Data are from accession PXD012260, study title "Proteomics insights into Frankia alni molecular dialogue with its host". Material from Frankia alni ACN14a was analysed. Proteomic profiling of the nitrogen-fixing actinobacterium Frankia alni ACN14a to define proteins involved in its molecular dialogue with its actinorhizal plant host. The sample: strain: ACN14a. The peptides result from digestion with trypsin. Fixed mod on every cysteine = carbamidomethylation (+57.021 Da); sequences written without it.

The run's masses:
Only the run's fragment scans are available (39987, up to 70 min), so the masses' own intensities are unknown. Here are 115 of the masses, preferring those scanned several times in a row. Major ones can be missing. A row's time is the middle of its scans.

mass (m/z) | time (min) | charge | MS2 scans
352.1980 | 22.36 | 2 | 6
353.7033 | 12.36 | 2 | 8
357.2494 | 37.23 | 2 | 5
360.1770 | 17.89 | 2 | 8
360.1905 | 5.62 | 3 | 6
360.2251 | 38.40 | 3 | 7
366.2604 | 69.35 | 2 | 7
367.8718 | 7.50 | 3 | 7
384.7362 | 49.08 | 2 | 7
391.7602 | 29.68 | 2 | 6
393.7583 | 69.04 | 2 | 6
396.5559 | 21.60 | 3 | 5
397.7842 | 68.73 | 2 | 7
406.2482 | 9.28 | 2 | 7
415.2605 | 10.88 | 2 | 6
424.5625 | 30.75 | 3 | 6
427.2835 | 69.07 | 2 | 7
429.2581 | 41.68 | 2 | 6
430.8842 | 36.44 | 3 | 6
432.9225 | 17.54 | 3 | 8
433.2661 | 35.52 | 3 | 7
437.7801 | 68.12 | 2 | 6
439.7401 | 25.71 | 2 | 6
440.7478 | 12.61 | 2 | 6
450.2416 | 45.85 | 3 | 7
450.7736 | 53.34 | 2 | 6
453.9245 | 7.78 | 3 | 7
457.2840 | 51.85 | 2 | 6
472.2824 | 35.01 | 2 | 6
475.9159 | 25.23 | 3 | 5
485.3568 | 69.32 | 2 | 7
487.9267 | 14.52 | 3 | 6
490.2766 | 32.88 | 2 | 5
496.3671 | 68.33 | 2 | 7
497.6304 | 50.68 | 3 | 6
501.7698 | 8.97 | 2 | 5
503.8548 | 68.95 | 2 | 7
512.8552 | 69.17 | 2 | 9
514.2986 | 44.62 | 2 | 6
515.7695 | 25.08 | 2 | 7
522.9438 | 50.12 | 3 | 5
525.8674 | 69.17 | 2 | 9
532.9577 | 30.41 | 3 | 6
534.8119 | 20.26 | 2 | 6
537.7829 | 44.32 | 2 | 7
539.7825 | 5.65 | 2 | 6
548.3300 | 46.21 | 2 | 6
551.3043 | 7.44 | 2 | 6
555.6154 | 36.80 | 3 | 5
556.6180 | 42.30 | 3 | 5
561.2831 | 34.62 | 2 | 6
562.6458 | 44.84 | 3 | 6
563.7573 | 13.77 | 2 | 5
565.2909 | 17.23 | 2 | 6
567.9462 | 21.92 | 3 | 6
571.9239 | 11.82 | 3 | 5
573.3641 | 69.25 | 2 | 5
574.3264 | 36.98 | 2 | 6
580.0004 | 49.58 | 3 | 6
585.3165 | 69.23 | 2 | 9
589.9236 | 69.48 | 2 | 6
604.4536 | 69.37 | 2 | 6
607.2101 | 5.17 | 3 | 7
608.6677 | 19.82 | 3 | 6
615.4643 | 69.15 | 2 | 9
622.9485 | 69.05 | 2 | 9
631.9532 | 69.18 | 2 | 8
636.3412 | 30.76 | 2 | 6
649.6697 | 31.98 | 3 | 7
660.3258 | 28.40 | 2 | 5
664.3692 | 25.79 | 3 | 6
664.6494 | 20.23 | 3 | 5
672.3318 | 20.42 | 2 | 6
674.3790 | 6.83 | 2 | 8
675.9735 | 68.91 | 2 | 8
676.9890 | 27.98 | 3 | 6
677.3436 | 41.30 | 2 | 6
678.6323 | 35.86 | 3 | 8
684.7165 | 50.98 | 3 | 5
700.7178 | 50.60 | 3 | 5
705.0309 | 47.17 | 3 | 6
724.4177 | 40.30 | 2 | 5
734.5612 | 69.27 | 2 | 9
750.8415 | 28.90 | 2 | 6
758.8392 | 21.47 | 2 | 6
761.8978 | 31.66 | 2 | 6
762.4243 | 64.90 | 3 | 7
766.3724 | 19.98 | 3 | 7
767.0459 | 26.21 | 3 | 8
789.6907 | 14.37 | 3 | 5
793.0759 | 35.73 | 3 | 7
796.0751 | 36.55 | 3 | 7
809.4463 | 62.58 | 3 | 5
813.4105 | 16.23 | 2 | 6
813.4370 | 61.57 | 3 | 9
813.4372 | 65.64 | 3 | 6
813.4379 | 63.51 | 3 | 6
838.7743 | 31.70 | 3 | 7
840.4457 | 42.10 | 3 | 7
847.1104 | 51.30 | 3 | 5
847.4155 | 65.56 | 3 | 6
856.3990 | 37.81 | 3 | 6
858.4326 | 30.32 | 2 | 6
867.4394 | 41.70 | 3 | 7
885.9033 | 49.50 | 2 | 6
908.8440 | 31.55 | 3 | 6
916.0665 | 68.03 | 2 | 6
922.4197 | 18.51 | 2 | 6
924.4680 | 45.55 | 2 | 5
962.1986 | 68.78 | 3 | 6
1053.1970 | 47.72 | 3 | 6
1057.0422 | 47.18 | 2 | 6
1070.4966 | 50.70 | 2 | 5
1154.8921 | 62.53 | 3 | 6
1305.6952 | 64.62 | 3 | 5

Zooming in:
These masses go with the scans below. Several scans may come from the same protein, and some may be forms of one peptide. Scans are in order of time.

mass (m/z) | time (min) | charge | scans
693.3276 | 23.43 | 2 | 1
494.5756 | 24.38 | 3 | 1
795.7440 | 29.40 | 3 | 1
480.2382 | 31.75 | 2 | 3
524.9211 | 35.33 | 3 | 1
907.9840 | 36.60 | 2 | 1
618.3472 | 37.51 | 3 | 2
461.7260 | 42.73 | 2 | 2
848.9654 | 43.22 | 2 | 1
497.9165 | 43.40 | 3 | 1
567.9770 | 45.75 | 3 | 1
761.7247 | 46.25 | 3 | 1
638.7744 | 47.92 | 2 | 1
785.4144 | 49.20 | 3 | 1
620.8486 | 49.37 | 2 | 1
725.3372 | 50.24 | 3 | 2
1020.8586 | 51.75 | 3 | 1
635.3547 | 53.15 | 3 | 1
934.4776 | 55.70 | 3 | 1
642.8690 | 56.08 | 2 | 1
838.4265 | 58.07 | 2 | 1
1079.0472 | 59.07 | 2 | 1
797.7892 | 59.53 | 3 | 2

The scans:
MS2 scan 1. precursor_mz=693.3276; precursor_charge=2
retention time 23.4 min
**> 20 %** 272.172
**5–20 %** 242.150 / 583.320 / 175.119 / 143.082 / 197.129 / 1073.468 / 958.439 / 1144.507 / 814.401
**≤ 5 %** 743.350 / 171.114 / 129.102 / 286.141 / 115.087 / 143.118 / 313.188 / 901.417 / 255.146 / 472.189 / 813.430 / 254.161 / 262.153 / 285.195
Putative peptide: AAVADGSACPVDPR (0.99)
Source protein: Tetratrico peptide repeat group 5 domain-containing protein (FRAAL0740, Q0RSP7)
What each peak is: 175.119 [y1], 272.172 [y2], 583.320 [y5], 743.350 [y6], 901.417 [y8], 958.439 [y9], 1073.468 [y10], 1144.507 [y11], 143.082 [b2], 242.150 [b3], 313.188 [b4], 254.161 [y2-H2O], 255.146 [y2-NH3], 115.087 [a2], 143.118 [internal AV-CO], 171.114 [internal AV], 197.129 [internal PV], 286.141 [internal VAD], 472.189 [internal CPVD]

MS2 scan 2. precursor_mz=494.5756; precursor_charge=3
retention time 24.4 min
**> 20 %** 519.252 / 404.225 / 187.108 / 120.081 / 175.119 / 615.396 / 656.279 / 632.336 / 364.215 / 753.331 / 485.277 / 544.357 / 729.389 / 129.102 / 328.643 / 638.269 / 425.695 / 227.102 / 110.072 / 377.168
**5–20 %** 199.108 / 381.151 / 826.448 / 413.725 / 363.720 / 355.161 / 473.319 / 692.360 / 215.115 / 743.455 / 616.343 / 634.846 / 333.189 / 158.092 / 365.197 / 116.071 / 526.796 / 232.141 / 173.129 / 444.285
Putative peptide: FQGHADPPLDATGR (0.98)
Source protein: Phosphoglycerate mutase (gpm, Q0RPE4)
What each peak is: 175.119 [y1], 232.141 [y2], 333.189 [y3], 404.225 [y4], 519.252 [y5], 632.336 [y6], 729.389 [y7], 365.197 [y7++], 826.448 [y8], 413.725 [y8++], 656.279 [b6], 328.643 [b6++], 753.331 [b7], 377.168 [b7++], 425.695 [b8++], 158.092 [y1-NH3], 215.115 [y2-NH3], 638.269 [b6-H2O], 381.151 [internal GHAD], 110.072 [immonium H], 120.081 [immonium F]

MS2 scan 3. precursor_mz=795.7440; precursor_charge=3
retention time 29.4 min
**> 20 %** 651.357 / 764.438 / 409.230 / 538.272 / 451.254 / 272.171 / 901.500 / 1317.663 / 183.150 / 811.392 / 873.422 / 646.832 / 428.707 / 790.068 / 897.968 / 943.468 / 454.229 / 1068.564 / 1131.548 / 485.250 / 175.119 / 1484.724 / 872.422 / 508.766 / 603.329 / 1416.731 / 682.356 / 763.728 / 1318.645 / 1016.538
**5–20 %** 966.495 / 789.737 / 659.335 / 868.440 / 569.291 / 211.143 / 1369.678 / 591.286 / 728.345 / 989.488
Putative peptide: PLQDHHQIVSVDDHLIEHPR (0.99)
Source protein: Amidohydrolase-related domain-containing protein (FRAAL3525, Q0RJZ2)
What each peak is: 175.119 [y1], 272.171 [y2], 409.230 [y3], 538.272 [y4], 651.357 [y5], 764.438 [y6], 901.500 [y7], 451.254 [y7++], 1016.538 [y8], 508.766 [y8++], 1131.548 [y9], 1317.663 [y11], 659.335 [y11++], 1416.731 [y12], 897.968 [y15++], 966.495 [y16++], 211.143 [b2], 454.229 [b4], 591.286 [b5], 728.345 [b6], 428.707 [b7++], 485.250 [b8++], 1068.564 [b9], 1369.678 [b12], 1484.724 [b13], 811.392 [b14++], 569.291 [b10-H2O++], 183.150 [a2], 789.737 [prec-H2O+++], 790.068 [prec-NH3+++]

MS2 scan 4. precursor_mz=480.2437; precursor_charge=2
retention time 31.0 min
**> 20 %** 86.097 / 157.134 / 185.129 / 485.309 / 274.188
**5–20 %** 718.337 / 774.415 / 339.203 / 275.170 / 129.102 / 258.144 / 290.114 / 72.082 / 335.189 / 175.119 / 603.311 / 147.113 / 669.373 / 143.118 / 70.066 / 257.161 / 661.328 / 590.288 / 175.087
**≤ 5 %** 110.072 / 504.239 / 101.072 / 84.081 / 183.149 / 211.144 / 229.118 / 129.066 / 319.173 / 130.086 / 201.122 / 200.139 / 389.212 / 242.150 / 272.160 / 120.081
Putative peptide: AGIDVDDVR (0.99)
Source protein: Fatty acid-CoA racemase (FRAAL3537, Q0RJY0)
What each peak is: 175.119 [y1], 274.188 [y2], 389.212 [y3], 504.239 [y4], 603.311 [y5], 718.337 [y6], 129.066 [b2], 242.150 [b3], 257.161 [y2-NH3], 101.072 [a2], 72.082 [immonium V], 86.097 [immonium L/I]
Further peaks fit a co-eluting peptide: AILAGVDGSR, 2+, precursor 479.77. Ions: 185.129 [b2], 319.173 [y3], 590.288 [y6], 661.328 [y7], 774.415 [y8]

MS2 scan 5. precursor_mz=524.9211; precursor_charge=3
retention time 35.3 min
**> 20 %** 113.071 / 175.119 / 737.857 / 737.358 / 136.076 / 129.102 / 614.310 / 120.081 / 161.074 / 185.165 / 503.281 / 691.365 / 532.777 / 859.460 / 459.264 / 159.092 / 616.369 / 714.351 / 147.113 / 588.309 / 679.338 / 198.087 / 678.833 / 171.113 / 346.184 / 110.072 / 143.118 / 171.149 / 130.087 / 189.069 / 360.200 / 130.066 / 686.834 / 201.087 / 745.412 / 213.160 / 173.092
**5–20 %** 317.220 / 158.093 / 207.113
Putative peptide: GSAEYFSVEVDGRR selected as M+1 (0.90)
Source protein: DUF427 domain-containing protein (FRAAL4754, Q0RGJ2)
What each peak is: 175.119 [y1], 532.777 [y9++], 614.310 [y10++], 678.833 [y11++], 714.351 [y12++], 158.093 [y1-NH3], 198.087 [b3-H2O], 120.081 [immonium F], 136.076 [immonium Y], 679.338 [y11++ M+1]

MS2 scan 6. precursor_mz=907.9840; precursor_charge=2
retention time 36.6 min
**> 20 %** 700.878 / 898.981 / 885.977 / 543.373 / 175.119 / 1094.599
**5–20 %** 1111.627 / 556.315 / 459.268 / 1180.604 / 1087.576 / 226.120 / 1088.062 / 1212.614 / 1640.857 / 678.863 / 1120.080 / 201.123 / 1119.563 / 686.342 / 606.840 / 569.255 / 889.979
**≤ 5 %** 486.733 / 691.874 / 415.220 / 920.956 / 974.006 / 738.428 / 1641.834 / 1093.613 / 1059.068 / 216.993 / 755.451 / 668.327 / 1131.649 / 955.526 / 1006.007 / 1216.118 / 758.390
Putative peptide: LSVDSTTPASTPDVLRR (0.99)
Source protein: HTH cro/C1-type domain-containing protein (FRAAL5620, Q0RE59)
What each peak is: 175.119 [y1], 543.373 [y4], 755.451 [y6], 1111.627 [y10], 556.315 [y10++], 606.840 [y11++], 700.878 [y13++], 758.390 [y14++], 201.123 [b2], 415.220 [b4], 1640.857 [b16], 738.428 [y6-NH3], 1093.613 [y10-H2O], 1094.599 [y10-NH3], 691.874 [y13-H2O++], 686.342 [b7-H2O], 898.981 [prec-H2O++], 569.255 [internal PASTPD]

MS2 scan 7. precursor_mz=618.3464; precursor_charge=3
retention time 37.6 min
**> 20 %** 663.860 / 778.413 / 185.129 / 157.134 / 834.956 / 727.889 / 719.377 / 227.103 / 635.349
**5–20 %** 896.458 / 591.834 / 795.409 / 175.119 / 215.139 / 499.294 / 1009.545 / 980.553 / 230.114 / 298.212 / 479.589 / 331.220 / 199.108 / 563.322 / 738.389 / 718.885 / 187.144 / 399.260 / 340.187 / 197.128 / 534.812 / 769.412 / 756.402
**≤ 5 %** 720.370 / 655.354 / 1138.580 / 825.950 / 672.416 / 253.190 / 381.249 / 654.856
Putative peptide: AIITQGSGGAPVEVIERR (0.99)
Source protein: HTH cro/C1-type domain-containing protein (FRAAL5620, Q0RE59)
What each peak is: 175.119 [y1], 331.220 [y2], 672.416 [y5], 499.294 [y8++], 534.812 [y9++], 563.322 [y10++], 591.834 [y11++], 635.349 [y12++], 663.860 [y13++], 727.889 [y14++], 778.413 [y15++], 834.956 [y16++], 185.129 [b2], 298.212 [b3], 399.260 [b4], 980.553 [y8-NH3], 654.856 [y13-H2O++], 718.885 [y14-H2O++], 719.377 [y14-NH3++], 769.412 [y15-H2O++], 825.950 [y16-H2O++], 381.249 [b4-H2O], 157.134 [a2], 187.144 [internal IT-CO], 197.128 [internal PV], 215.139 [internal IT], 230.114 [internal TQ], 655.354 [y13-H2O++ M+1]

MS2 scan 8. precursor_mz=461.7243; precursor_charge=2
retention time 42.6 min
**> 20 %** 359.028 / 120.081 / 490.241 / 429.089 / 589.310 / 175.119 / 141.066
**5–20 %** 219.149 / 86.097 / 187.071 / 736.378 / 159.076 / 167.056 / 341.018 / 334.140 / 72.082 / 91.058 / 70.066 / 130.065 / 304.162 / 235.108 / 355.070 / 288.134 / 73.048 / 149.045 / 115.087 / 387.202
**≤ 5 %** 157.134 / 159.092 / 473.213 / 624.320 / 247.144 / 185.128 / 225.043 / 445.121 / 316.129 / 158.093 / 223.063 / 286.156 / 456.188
Putative peptide: ADFVWER (0.99)
Source protein: Amidohydrolase-related domain-containing protein (FRAAL3525, Q0RJZ2)
What each peak is: 175.119 [y1], 304.162 [y2], 490.241 [y3], 589.310 [y4], 736.378 [y5], 187.071 [b2], 334.140 [b3], 158.093 [y1-NH3], 473.213 [y3-NH3], 316.129 [b3-H2O], 159.076 [a2], 219.149 [internal FV-CO], 247.144 [internal FV], 286.156 [internal VW], 72.082 [immonium V], 120.081 [immonium F], 159.092 [immonium W]

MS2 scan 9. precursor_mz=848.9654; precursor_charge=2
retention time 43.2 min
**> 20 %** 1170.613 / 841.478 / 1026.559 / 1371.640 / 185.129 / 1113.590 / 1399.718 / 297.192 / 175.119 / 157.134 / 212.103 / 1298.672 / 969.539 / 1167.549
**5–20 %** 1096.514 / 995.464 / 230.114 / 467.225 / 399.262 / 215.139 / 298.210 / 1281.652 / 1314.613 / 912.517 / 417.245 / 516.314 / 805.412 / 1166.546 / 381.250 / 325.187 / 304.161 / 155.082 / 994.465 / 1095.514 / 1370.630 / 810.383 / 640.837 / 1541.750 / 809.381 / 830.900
Against scan 7, this peptide measures about 156.10 Da lighter. The peaks in common include scan 7's b2, b3, b4 and y1. Shifted by that mass: that scan's y5 to 516.314 (y4 here).
Putative peptide: AIITQGSGGAPVEVIER (0.99)
Source protein: HTH cro/C1-type domain-containing protein (FRAAL5620, Q0RE59)
What each peak is: 175.119 [y1], 304.161 [y2], 417.245 [y3], 516.314 [y4], 841.478 [y7], 912.517 [y8], 969.539 [y9], 1026.559 [y10], 1113.590 [y11], 1170.613 [y12], 1298.672 [y13], 1399.718 [y14], 185.129 [b2], 298.210 [b3], 399.262 [b4], 1281.652 [y13-NH3], 640.837 [y13-H2O++], 381.250 [b4-H2O], 157.134 [a2], 215.139 [internal IT], 230.114 [internal TQ]
Further peaks fit a co-eluting peptide: GPGIGFATGQGAVDYER, 2+, precursor 847.91. Ions: 155.082 [b2], 212.103 [b3], 325.187 [b4], 467.225 [y3], 809.381 [y7], 994.465 [y9], 1095.514 [y10], 1166.546 [y11], 1370.630 [y13]

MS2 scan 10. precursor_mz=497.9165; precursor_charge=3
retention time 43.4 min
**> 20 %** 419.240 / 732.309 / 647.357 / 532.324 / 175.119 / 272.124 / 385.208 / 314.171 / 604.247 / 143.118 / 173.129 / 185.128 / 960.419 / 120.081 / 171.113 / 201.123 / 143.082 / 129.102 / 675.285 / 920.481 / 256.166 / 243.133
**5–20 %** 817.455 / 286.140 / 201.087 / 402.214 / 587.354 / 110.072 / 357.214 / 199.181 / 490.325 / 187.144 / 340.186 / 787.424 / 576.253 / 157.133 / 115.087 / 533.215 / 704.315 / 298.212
Putative peptide: CRDTAAGLDLPFR (0.99)
Source protein: Phosphoglycerate mutase (gpm, Q0RPE4)
What each peak is: 175.119 [y1], 419.240 [y3], 532.324 [y4], 647.357 [y5], 817.455 [y7], 533.215 [b4], 604.247 [b5], 675.285 [b6], 732.309 [b7], 960.419 [b9], 402.214 [y3-NH3], 576.253 [a5], 704.315 [a7], 115.087 [internal AA-CO], 143.082 [internal AA], 143.118 [internal GL-CO], 171.113 [internal GL], 286.140 [internal GLD], 120.081 [immonium F]

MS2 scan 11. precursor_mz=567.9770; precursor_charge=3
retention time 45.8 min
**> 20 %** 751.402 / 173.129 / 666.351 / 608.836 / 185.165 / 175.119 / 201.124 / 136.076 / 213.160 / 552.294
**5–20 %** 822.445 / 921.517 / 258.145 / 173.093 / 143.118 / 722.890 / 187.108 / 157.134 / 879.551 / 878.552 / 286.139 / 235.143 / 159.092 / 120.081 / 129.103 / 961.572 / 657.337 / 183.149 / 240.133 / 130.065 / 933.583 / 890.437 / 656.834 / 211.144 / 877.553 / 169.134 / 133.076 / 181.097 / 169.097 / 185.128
Putative peptide: SLGLDIGSESGREILR (0.90)
Source protein: Fatty acid-CoA racemase (FRAAL3537, Q0RJY0)
What each peak is: 175.119 [y1], 552.294 [y10++], 608.836 [y11++], 666.351 [y12++], 722.890 [y13++], 751.402 [y14++], 201.124 [b2], 258.145 [b3], 240.133 [b3-H2O], 173.129 [a2], 286.139 [internal GLD]

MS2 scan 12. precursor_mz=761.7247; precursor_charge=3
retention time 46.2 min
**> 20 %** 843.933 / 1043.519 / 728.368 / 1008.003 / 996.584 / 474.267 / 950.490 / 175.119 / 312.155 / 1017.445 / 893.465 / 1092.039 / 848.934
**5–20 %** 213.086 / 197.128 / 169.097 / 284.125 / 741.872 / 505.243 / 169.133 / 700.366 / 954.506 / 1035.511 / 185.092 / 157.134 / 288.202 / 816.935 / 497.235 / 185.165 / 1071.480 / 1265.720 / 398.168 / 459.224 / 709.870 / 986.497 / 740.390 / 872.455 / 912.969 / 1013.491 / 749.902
Putative peptide: DPVFQTIVVGRPPQEDGPM(+15.99)GK (0.90); VPADNVGMVGVRDVVGQDGLER selected as M+1 (0.05)
Different peptides fit this precursor.
Source protein: 3-polyprenyl-4-hydroxybenzoate decarboxylase (ubiD, Q0RRZ4)
What each peak is (first sequence): 505.243 [y5], 1071.480 [y10], 741.872 [y14++], 848.934 [y16++], 912.969 [y17++], 986.497 [y18++], 213.086 [b2], 312.155 [b3], 459.224 [b4], 709.870 [y14-CH4SO++], 816.935 [y16-CH4SO++], 954.506 [y18-CH4SO++], 185.092 [a2], 740.390 [prec-CH4SO+++]

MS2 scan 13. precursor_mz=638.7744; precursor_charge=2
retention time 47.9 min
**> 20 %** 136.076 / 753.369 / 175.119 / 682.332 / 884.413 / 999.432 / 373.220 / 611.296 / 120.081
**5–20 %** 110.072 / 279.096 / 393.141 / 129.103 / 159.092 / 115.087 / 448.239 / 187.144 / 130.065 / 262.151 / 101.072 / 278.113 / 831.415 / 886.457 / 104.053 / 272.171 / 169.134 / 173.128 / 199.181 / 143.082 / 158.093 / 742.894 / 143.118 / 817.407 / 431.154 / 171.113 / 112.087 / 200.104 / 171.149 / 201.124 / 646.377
Putative peptide: GGYDMAAYWSR (0.99)
Source protein: Fatty acid-CoA racemase (FRAAL3537, Q0RJY0)
What each peak is: 175.119 [y1], 262.151 [y2], 611.296 [y4], 682.332 [y5], 753.369 [y6], 884.413 [y7], 999.432 [y8], 278.113 [b3], 393.141 [b4], 158.093 [y1-NH3], 115.087 [internal AA-CO], 143.082 [internal AA], 279.096 [internal YD], 104.053 [immonium M], 112.087 [immonium R-NH3], 136.076 [immonium Y], 159.092 [immonium W]

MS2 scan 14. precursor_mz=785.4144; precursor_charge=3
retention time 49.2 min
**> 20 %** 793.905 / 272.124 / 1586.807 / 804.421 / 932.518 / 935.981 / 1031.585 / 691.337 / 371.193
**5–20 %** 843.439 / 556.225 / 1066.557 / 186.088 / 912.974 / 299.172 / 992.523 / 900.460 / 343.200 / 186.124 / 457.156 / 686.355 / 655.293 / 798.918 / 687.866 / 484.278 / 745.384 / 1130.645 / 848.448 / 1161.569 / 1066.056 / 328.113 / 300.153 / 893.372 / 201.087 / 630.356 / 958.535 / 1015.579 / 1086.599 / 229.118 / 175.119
Putative peptide: AAEVLANVPDDEVVKITETNAR (0.99)
Source protein: Amidohydrolase-related domain-containing protein (FRAAL3525, Q0RJZ2)
What each peak is: 175.119 [y1], 691.337 [y6], 804.421 [y7], 932.518 [y8], 1031.585 [y9], 1130.645 [y10], 630.356 [y11++], 687.866 [y12++], 745.384 [y13++], 1586.807 [y14], 793.905 [y14++], 843.439 [y15++], 900.460 [y16++], 935.981 [y17++], 992.523 [y18++], 272.124 [b3], 371.193 [b4], 484.278 [b5], 848.448 [b9-NH3], 343.200 [a4], 186.088 [internal AN], 201.087 [internal AE], 229.118 [internal EV], 299.172 [internal LAN], 328.113 [internal PDD], 457.156 [internal PDDE], 556.225 [internal PDDEV], 655.293 [internal PDDEVV]

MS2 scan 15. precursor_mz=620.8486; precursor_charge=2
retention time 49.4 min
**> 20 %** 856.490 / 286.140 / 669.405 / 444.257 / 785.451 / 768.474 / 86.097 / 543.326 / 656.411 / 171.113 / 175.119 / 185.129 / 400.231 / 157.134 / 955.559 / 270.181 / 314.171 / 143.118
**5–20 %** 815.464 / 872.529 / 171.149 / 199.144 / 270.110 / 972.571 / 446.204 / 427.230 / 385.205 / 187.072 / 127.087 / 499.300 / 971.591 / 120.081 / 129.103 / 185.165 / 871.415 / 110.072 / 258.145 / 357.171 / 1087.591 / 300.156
Putative peptide: ADVVAELVPTAR (0.99)
Source protein: DUF427 domain-containing protein (FRAAL4754, Q0RGJ2)
What each peak is: 175.119 [y1], 444.257 [y4], 543.326 [y5], 656.411 [y6], 785.451 [y7], 856.490 [y8], 955.559 [y9], 187.072 [b2], 286.140 [b3], 385.205 [b4], 427.230 [y4-NH3], 258.145 [a3], 143.118 [internal VA-CO], 171.113 [internal VA], 171.149 [internal VV-CO], 199.144 [internal VV], 270.181 [internal VVA], 300.156 [internal VAE], 314.171 [internal DVV], 86.097 [immonium L/I]

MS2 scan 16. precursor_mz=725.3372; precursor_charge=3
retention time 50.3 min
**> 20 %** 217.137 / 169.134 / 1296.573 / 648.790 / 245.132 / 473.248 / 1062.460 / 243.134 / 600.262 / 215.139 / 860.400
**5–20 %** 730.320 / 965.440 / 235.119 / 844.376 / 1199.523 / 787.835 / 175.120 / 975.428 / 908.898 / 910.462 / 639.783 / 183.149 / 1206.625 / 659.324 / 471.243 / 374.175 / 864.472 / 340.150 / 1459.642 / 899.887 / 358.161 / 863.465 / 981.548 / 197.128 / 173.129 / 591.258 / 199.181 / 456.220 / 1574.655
Putative peptide: IMLEIDYPHSDSNWPNSR (0.99)
Source protein: Amidohydrolase-related domain-containing protein (FRAAL3525, Q0RJZ2)
What each peak is: 175.120 [y1], 473.248 [y4], 659.324 [y5], 860.400 [y7], 975.428 [y8], 1062.460 [y9], 1199.523 [y10], 600.262 [y10++], 1296.573 [y11], 648.790 [y11++], 1459.642 [y12], 730.320 [y12++], 1574.655 [y13], 787.835 [y13++], 844.376 [y14++], 908.898 [y15++], 965.440 [y16++], 245.132 [b2], 456.220 [y4-NH3], 591.258 [y10-H2O++], 639.783 [y11-H2O++], 899.887 [y15-H2O++], 217.137 [a2], 215.139 [internal LE-CO], 235.119 [internal PH], 243.134 [internal LE], 340.150 [internal EID-H2O], 358.161 [internal EID], 374.175 [internal MLE], 471.243 [internal LEID]

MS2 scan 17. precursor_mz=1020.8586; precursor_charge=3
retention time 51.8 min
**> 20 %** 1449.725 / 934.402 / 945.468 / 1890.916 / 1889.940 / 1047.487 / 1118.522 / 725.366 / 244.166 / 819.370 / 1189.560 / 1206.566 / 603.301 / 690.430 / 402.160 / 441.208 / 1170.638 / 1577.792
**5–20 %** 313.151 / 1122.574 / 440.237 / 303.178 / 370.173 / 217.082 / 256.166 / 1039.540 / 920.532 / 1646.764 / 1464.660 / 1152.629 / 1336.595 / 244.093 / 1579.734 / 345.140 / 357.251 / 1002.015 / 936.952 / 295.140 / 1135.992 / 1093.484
Putative peptide: VGVAGSGLSESLLPSQGAPTESDTEPVHLPK selected as M+1 (0.90)
Source protein: Phosphoglycerate mutase (gpm, Q0RPE4)
What each peak is: 244.166 [y2], 357.251 [y3], 690.430 [y6], 920.532 [y8], 1122.574 [y10], 1449.725 [y13], 725.366 [y13++], 1577.792 [y15], 1889.940 [y18], 945.468 [y18++], 1002.015 [y19++], 256.166 [b3], 1170.638 [b13], 936.952 [y18-NH3++], 1039.540 [b12-H2O], 1152.629 [b13-H2O], 217.082 [internal SE], 295.140 [internal PSQ-H2O], 313.151 [internal PSQ], 370.173 [internal PSQG], 441.208 [internal PSQGA]

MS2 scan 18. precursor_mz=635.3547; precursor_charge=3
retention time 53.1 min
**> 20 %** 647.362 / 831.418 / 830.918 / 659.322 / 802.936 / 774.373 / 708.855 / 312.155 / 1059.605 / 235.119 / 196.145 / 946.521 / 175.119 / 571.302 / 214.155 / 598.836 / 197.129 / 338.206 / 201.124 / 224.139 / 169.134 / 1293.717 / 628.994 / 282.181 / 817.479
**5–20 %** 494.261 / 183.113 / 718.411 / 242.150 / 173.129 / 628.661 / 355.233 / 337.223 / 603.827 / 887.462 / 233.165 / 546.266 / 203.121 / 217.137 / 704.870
Putative peptide: ISVPVDPHLEVTEIVTR (0.99)
Source protein: 3-polyprenyl-4-hydroxybenzoate decarboxylase (ubiD, Q0RRZ4)
What each peak is: 175.119 [y1], 718.411 [y6], 817.479 [y7], 946.521 [y8], 1059.605 [y9], 598.836 [y10++], 1293.717 [y11], 647.362 [y11++], 704.870 [y12++], 802.936 [y14++], 201.124 [b2], 183.113 [b2-H2O], 282.181 [b3-H2O], 173.129 [a2], 312.155 [internal PVD], 546.266 [internal PVDPH]

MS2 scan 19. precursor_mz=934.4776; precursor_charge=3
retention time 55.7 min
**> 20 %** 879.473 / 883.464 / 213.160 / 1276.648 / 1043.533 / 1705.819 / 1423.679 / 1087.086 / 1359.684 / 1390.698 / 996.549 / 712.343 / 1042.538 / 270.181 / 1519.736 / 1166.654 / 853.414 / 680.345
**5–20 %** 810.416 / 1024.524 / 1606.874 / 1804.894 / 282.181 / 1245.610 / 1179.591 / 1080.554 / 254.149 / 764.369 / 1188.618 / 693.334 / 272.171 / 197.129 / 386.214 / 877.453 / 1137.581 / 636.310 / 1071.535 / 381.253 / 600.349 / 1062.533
Putative peptide: LVVDTTSPALVWENPHYPAYYLPR (0.99)
Source protein: DUF427 domain-containing protein (FRAAL4754, Q0RGJ2)
What each peak is: 272.171 [y2], 879.473 [y7], 1042.538 [y8], 1179.591 [y9], 1276.648 [y10], 1390.698 [y11], 1519.736 [y12], 1705.819 [y13], 853.414 [y13++], 1804.894 [y14], 1043.533 [y17++], 1137.581 [y19++], 1245.610 [y21++], 213.160 [b2], 282.181 [internal PAL], 381.253 [internal PALV]

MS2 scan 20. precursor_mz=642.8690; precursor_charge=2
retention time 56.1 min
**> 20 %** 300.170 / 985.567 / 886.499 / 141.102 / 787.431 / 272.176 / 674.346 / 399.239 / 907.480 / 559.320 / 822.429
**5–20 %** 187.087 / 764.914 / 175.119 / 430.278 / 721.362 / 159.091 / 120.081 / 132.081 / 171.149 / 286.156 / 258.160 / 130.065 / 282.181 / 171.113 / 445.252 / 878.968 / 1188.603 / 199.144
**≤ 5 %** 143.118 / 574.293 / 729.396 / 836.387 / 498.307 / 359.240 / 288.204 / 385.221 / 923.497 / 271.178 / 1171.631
Putative peptide: LWVVIDEAALR (0.99)
Source protein: HTH cro/C1-type domain-containing protein (FRAAL5620, Q0RE59)
What each peak is: 175.119 [y1], 288.204 [y2], 359.240 [y3], 430.278 [y4], 559.320 [y5], 674.346 [y6], 787.431 [y7], 886.499 [y8], 985.567 [y9], 300.170 [b2], 399.239 [b3], 498.307 [b4], 271.178 [y2-NH3], 272.176 [a2], 171.149 [internal VV-CO], 199.144 [internal VV], 258.160 [internal WV-CO], 286.156 [internal WV], 385.221 [internal WVV], 159.091 [immonium W]
Further peaks fit a co-eluting peptide: LGIDALRPIAADFEQAAR, 3+, precursor 643.02. Ions: 171.113 [b2], 445.252 [y4], 574.293 [y5], 721.362 [y6], 836.387 [y7], 1188.603 [y11]

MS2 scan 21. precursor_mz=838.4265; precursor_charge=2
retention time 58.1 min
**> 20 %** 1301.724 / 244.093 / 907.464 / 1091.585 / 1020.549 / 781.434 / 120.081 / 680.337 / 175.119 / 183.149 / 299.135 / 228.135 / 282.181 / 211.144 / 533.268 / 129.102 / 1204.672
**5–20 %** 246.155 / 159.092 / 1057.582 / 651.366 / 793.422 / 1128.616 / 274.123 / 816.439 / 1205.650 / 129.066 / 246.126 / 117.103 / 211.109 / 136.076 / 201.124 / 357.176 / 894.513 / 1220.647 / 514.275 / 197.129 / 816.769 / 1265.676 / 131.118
Putative peptide: GADMPLAINLFGTEAR (0.99)
Source protein: 3-polyprenyl-4-hydroxybenzoate decarboxylase (ubiD, Q0RRZ4)
What each peak is: 175.119 [y1], 246.155 [y2], 533.268 [y5], 680.337 [y6], 793.422 [y7], 907.464 [y8], 1020.549 [y9], 1091.585 [y10], 1204.672 [y11], 1301.724 [y12], 651.366 [y12++], 129.066 [b2], 244.093 [b3], 183.149 [internal PL-CO], 211.144 [internal PL], 228.135 [internal IN], 282.181 [internal PLA], 120.081 [immonium F]

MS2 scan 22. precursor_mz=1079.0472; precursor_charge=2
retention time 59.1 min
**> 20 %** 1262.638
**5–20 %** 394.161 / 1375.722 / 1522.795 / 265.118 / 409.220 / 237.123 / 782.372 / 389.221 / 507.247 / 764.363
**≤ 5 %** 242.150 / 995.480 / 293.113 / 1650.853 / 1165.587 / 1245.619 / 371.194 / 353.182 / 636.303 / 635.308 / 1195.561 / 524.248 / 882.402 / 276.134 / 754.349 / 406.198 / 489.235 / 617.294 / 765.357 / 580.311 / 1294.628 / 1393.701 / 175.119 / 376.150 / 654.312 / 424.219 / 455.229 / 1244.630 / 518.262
Putative peptide: TYELQFIPGLLQTEDYAR (0.99)
Source protein: HTH cro/C1-type domain-containing protein (FRAAL5620, Q0RE59)
What each peak is: 175.119 [y1], 409.220 [y3], 524.248 [y4], 882.402 [y7], 995.480 [y8], 1165.587 [y10], 1262.638 [y11], 1375.722 [y12], 1522.795 [y13], 1650.853 [y14], 265.118 [b2], 394.161 [b3], 507.247 [b4], 635.308 [b5], 782.372 [b6], 1244.630 [y11-H2O], 1245.619 [y11-NH3], 376.150 [b3-H2O], 489.235 [b4-H2O], 617.294 [b5-H2O], 764.363 [b6-H2O], 237.123 [a2], 242.150 [internal LQ], 276.134 [internal QF], 293.113 [internal YE], 353.182 [internal ELQ-H2O], 371.194 [internal ELQ], 389.221 [internal LQF], 406.198 [internal YEL], 518.262 [internal ELQF]

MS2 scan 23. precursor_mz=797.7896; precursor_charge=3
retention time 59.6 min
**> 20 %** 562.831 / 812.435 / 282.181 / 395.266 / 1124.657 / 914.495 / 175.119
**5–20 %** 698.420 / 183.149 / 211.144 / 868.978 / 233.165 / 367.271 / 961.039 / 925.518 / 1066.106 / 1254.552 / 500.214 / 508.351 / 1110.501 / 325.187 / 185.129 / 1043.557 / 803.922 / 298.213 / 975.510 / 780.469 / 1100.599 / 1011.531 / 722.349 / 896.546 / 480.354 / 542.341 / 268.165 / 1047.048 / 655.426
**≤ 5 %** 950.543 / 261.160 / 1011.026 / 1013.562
Putative peptide: FIPLALIPTWDPQLAAAEIRR (0.90)
Source protein: Amidohydrolase-related domain-containing protein (FRAAL3525, Q0RJZ2)
What each peak is: 175.119 [y1], 1124.657 [y10], 562.831 [y10++], 812.435 [y14++], 868.978 [y15++], 925.518 [y16++], 961.039 [y17++], 1066.106 [y19++], 261.160 [b2], 655.426 [b6], 803.922 [y14-NH3++], 233.165 [a2], 183.149 [internal IP-CO], 185.129 [internal LA], 211.144 [internal IP], 282.181 [internal PLA], 298.213 [internal LAL], 395.266 [internal IPLA], 500.214 [internal PTWD], 508.351 [internal PLALI]
Further peaks fit a co-eluting peptide: VGVTALELLPVQASVSEPALLER, 3+, precursor 797.79. Ions: 698.420 [y6], 896.546 [b9], 914.495 [y8], 1013.562 [y9], 1100.599 [y10]

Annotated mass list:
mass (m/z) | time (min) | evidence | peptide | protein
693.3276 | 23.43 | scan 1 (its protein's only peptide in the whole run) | AAVADGSACPVDPR | Tetratrico peptide repeat group 5 domain-containing protein (Q0RSP7) (rests on one peptide)
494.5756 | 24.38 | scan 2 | FQGHADPPLDATGR | gpm
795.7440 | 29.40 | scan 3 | PLQDHHQIVSVDDHLIEHPR | Amidohydrolase-related domain-containing protein (Q0RJZ2)
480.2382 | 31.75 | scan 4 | AGIDVDDVR | Fatty acid-CoA racemase (Q0RJY0)
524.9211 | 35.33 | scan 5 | GSAEYFSVEVDGRR selected as M+1 | DUF427 domain-containing protein (Q0RGJ2)
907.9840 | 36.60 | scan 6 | LSVDSTTPASTPDVLRR | HTH cro/C1-type domain-containing protein (Q0RE59)
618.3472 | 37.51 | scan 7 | AIITQGSGGAPVEVIERR | HTH cro/C1-type domain-containing protein (Q0RE59)
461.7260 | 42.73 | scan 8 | ADFVWER | Amidohydrolase-related domain-containing protein (Q0RJZ2)
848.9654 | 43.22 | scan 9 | AIITQGSGGAPVEVIER | HTH cro/C1-type domain-containing protein (Q0RE59)
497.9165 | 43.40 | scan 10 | CRDTAAGLDLPFR | gpm
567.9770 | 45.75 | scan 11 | SLGLDIGSESGREILR | Fatty acid-CoA racemase (Q0RJY0)
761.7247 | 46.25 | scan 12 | DPVFQTIVVGRPPQEDGPM(+15.99)GK | ubiD
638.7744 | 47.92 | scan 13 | GGYDMAAYWSR | Fatty acid-CoA racemase (Q0RJY0)
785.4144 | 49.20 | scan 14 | AAEVLANVPDDEVVKITETNAR | Amidohydrolase-related domain-containing protein (Q0RJZ2)
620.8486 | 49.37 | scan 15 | ADVVAELVPTAR | DUF427 domain-containing protein (Q0RGJ2)
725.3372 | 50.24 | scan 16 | IMLEIDYPHSDSNWPNSR | Amidohydrolase-related domain-containing protein (Q0RJZ2)
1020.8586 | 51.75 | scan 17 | VGVAGSGLSESLLPSQGAPTESDTEPVHLPK selected as M+1 | gpm
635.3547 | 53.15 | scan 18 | ISVPVDPHLEVTEIVTR | ubiD
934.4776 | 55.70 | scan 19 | LVVDTTSPALVWENPHYPAYYLPR | DUF427 domain-containing protein (Q0RGJ2)
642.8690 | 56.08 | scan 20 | LWVVIDEAALR | HTH cro/C1-type domain-containing protein (Q0RE59)
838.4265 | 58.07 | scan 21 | GADMPLAINLFGTEAR | ubiD
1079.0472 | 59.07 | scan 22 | TYELQFIPGLLQTEDYAR | HTH cro/C1-type domain-containing protein (Q0RE59)
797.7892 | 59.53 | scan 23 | FIPLALIPTWDPQLAAAEIRR | Amidohydrolase-related domain-containing protein (Q0RJZ2)

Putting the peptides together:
- Scans 2, 10 and 17: 3 peptides of Phosphoglycerate mutase (gpm, Q0RPE4). These scans cover residues 19-32, 58-70 and 203-233 of its 233 residues.
- Scans 3, 8, 14, 16 and 23: 5 peptides of Amidohydrolase-related domain-containing protein (FRAAL3525, Q0RJZ2). These scans cover residues 23-42, 169-189, 312-318, 361-378 and 381-402 of its 411 residues.
- Scans 4, 11 and 13: 3 peptides of Fatty acid-CoA racemase (FRAAL3537, Q0RJY0). These scans cover residues 87-102, 123-131 and 155-165 of its 417 residues.
- Scans 5, 15 and 19: 3 peptides of DUF427 domain-containing protein (FRAAL4754, Q0RGJ2). These scans cover residues 27-62 and 192-205 of its 245 residues.
- Scans 6, 7, 9, 20 and 22: 5 peptides of HTH cro/C1-type domain-containing protein (FRAAL5620, Q0RE59). These scans cover residues 107-142, 161-171 and 256-272 of its 277 residues.
- Scans 12, 18 and 21: 3 peptides of 3-polyprenyl-4-hydroxybenzoate decarboxylase (ubiD, Q0RRZ4). These scans cover residues 38-54, 70-85 and 322-342 of its 499 residues.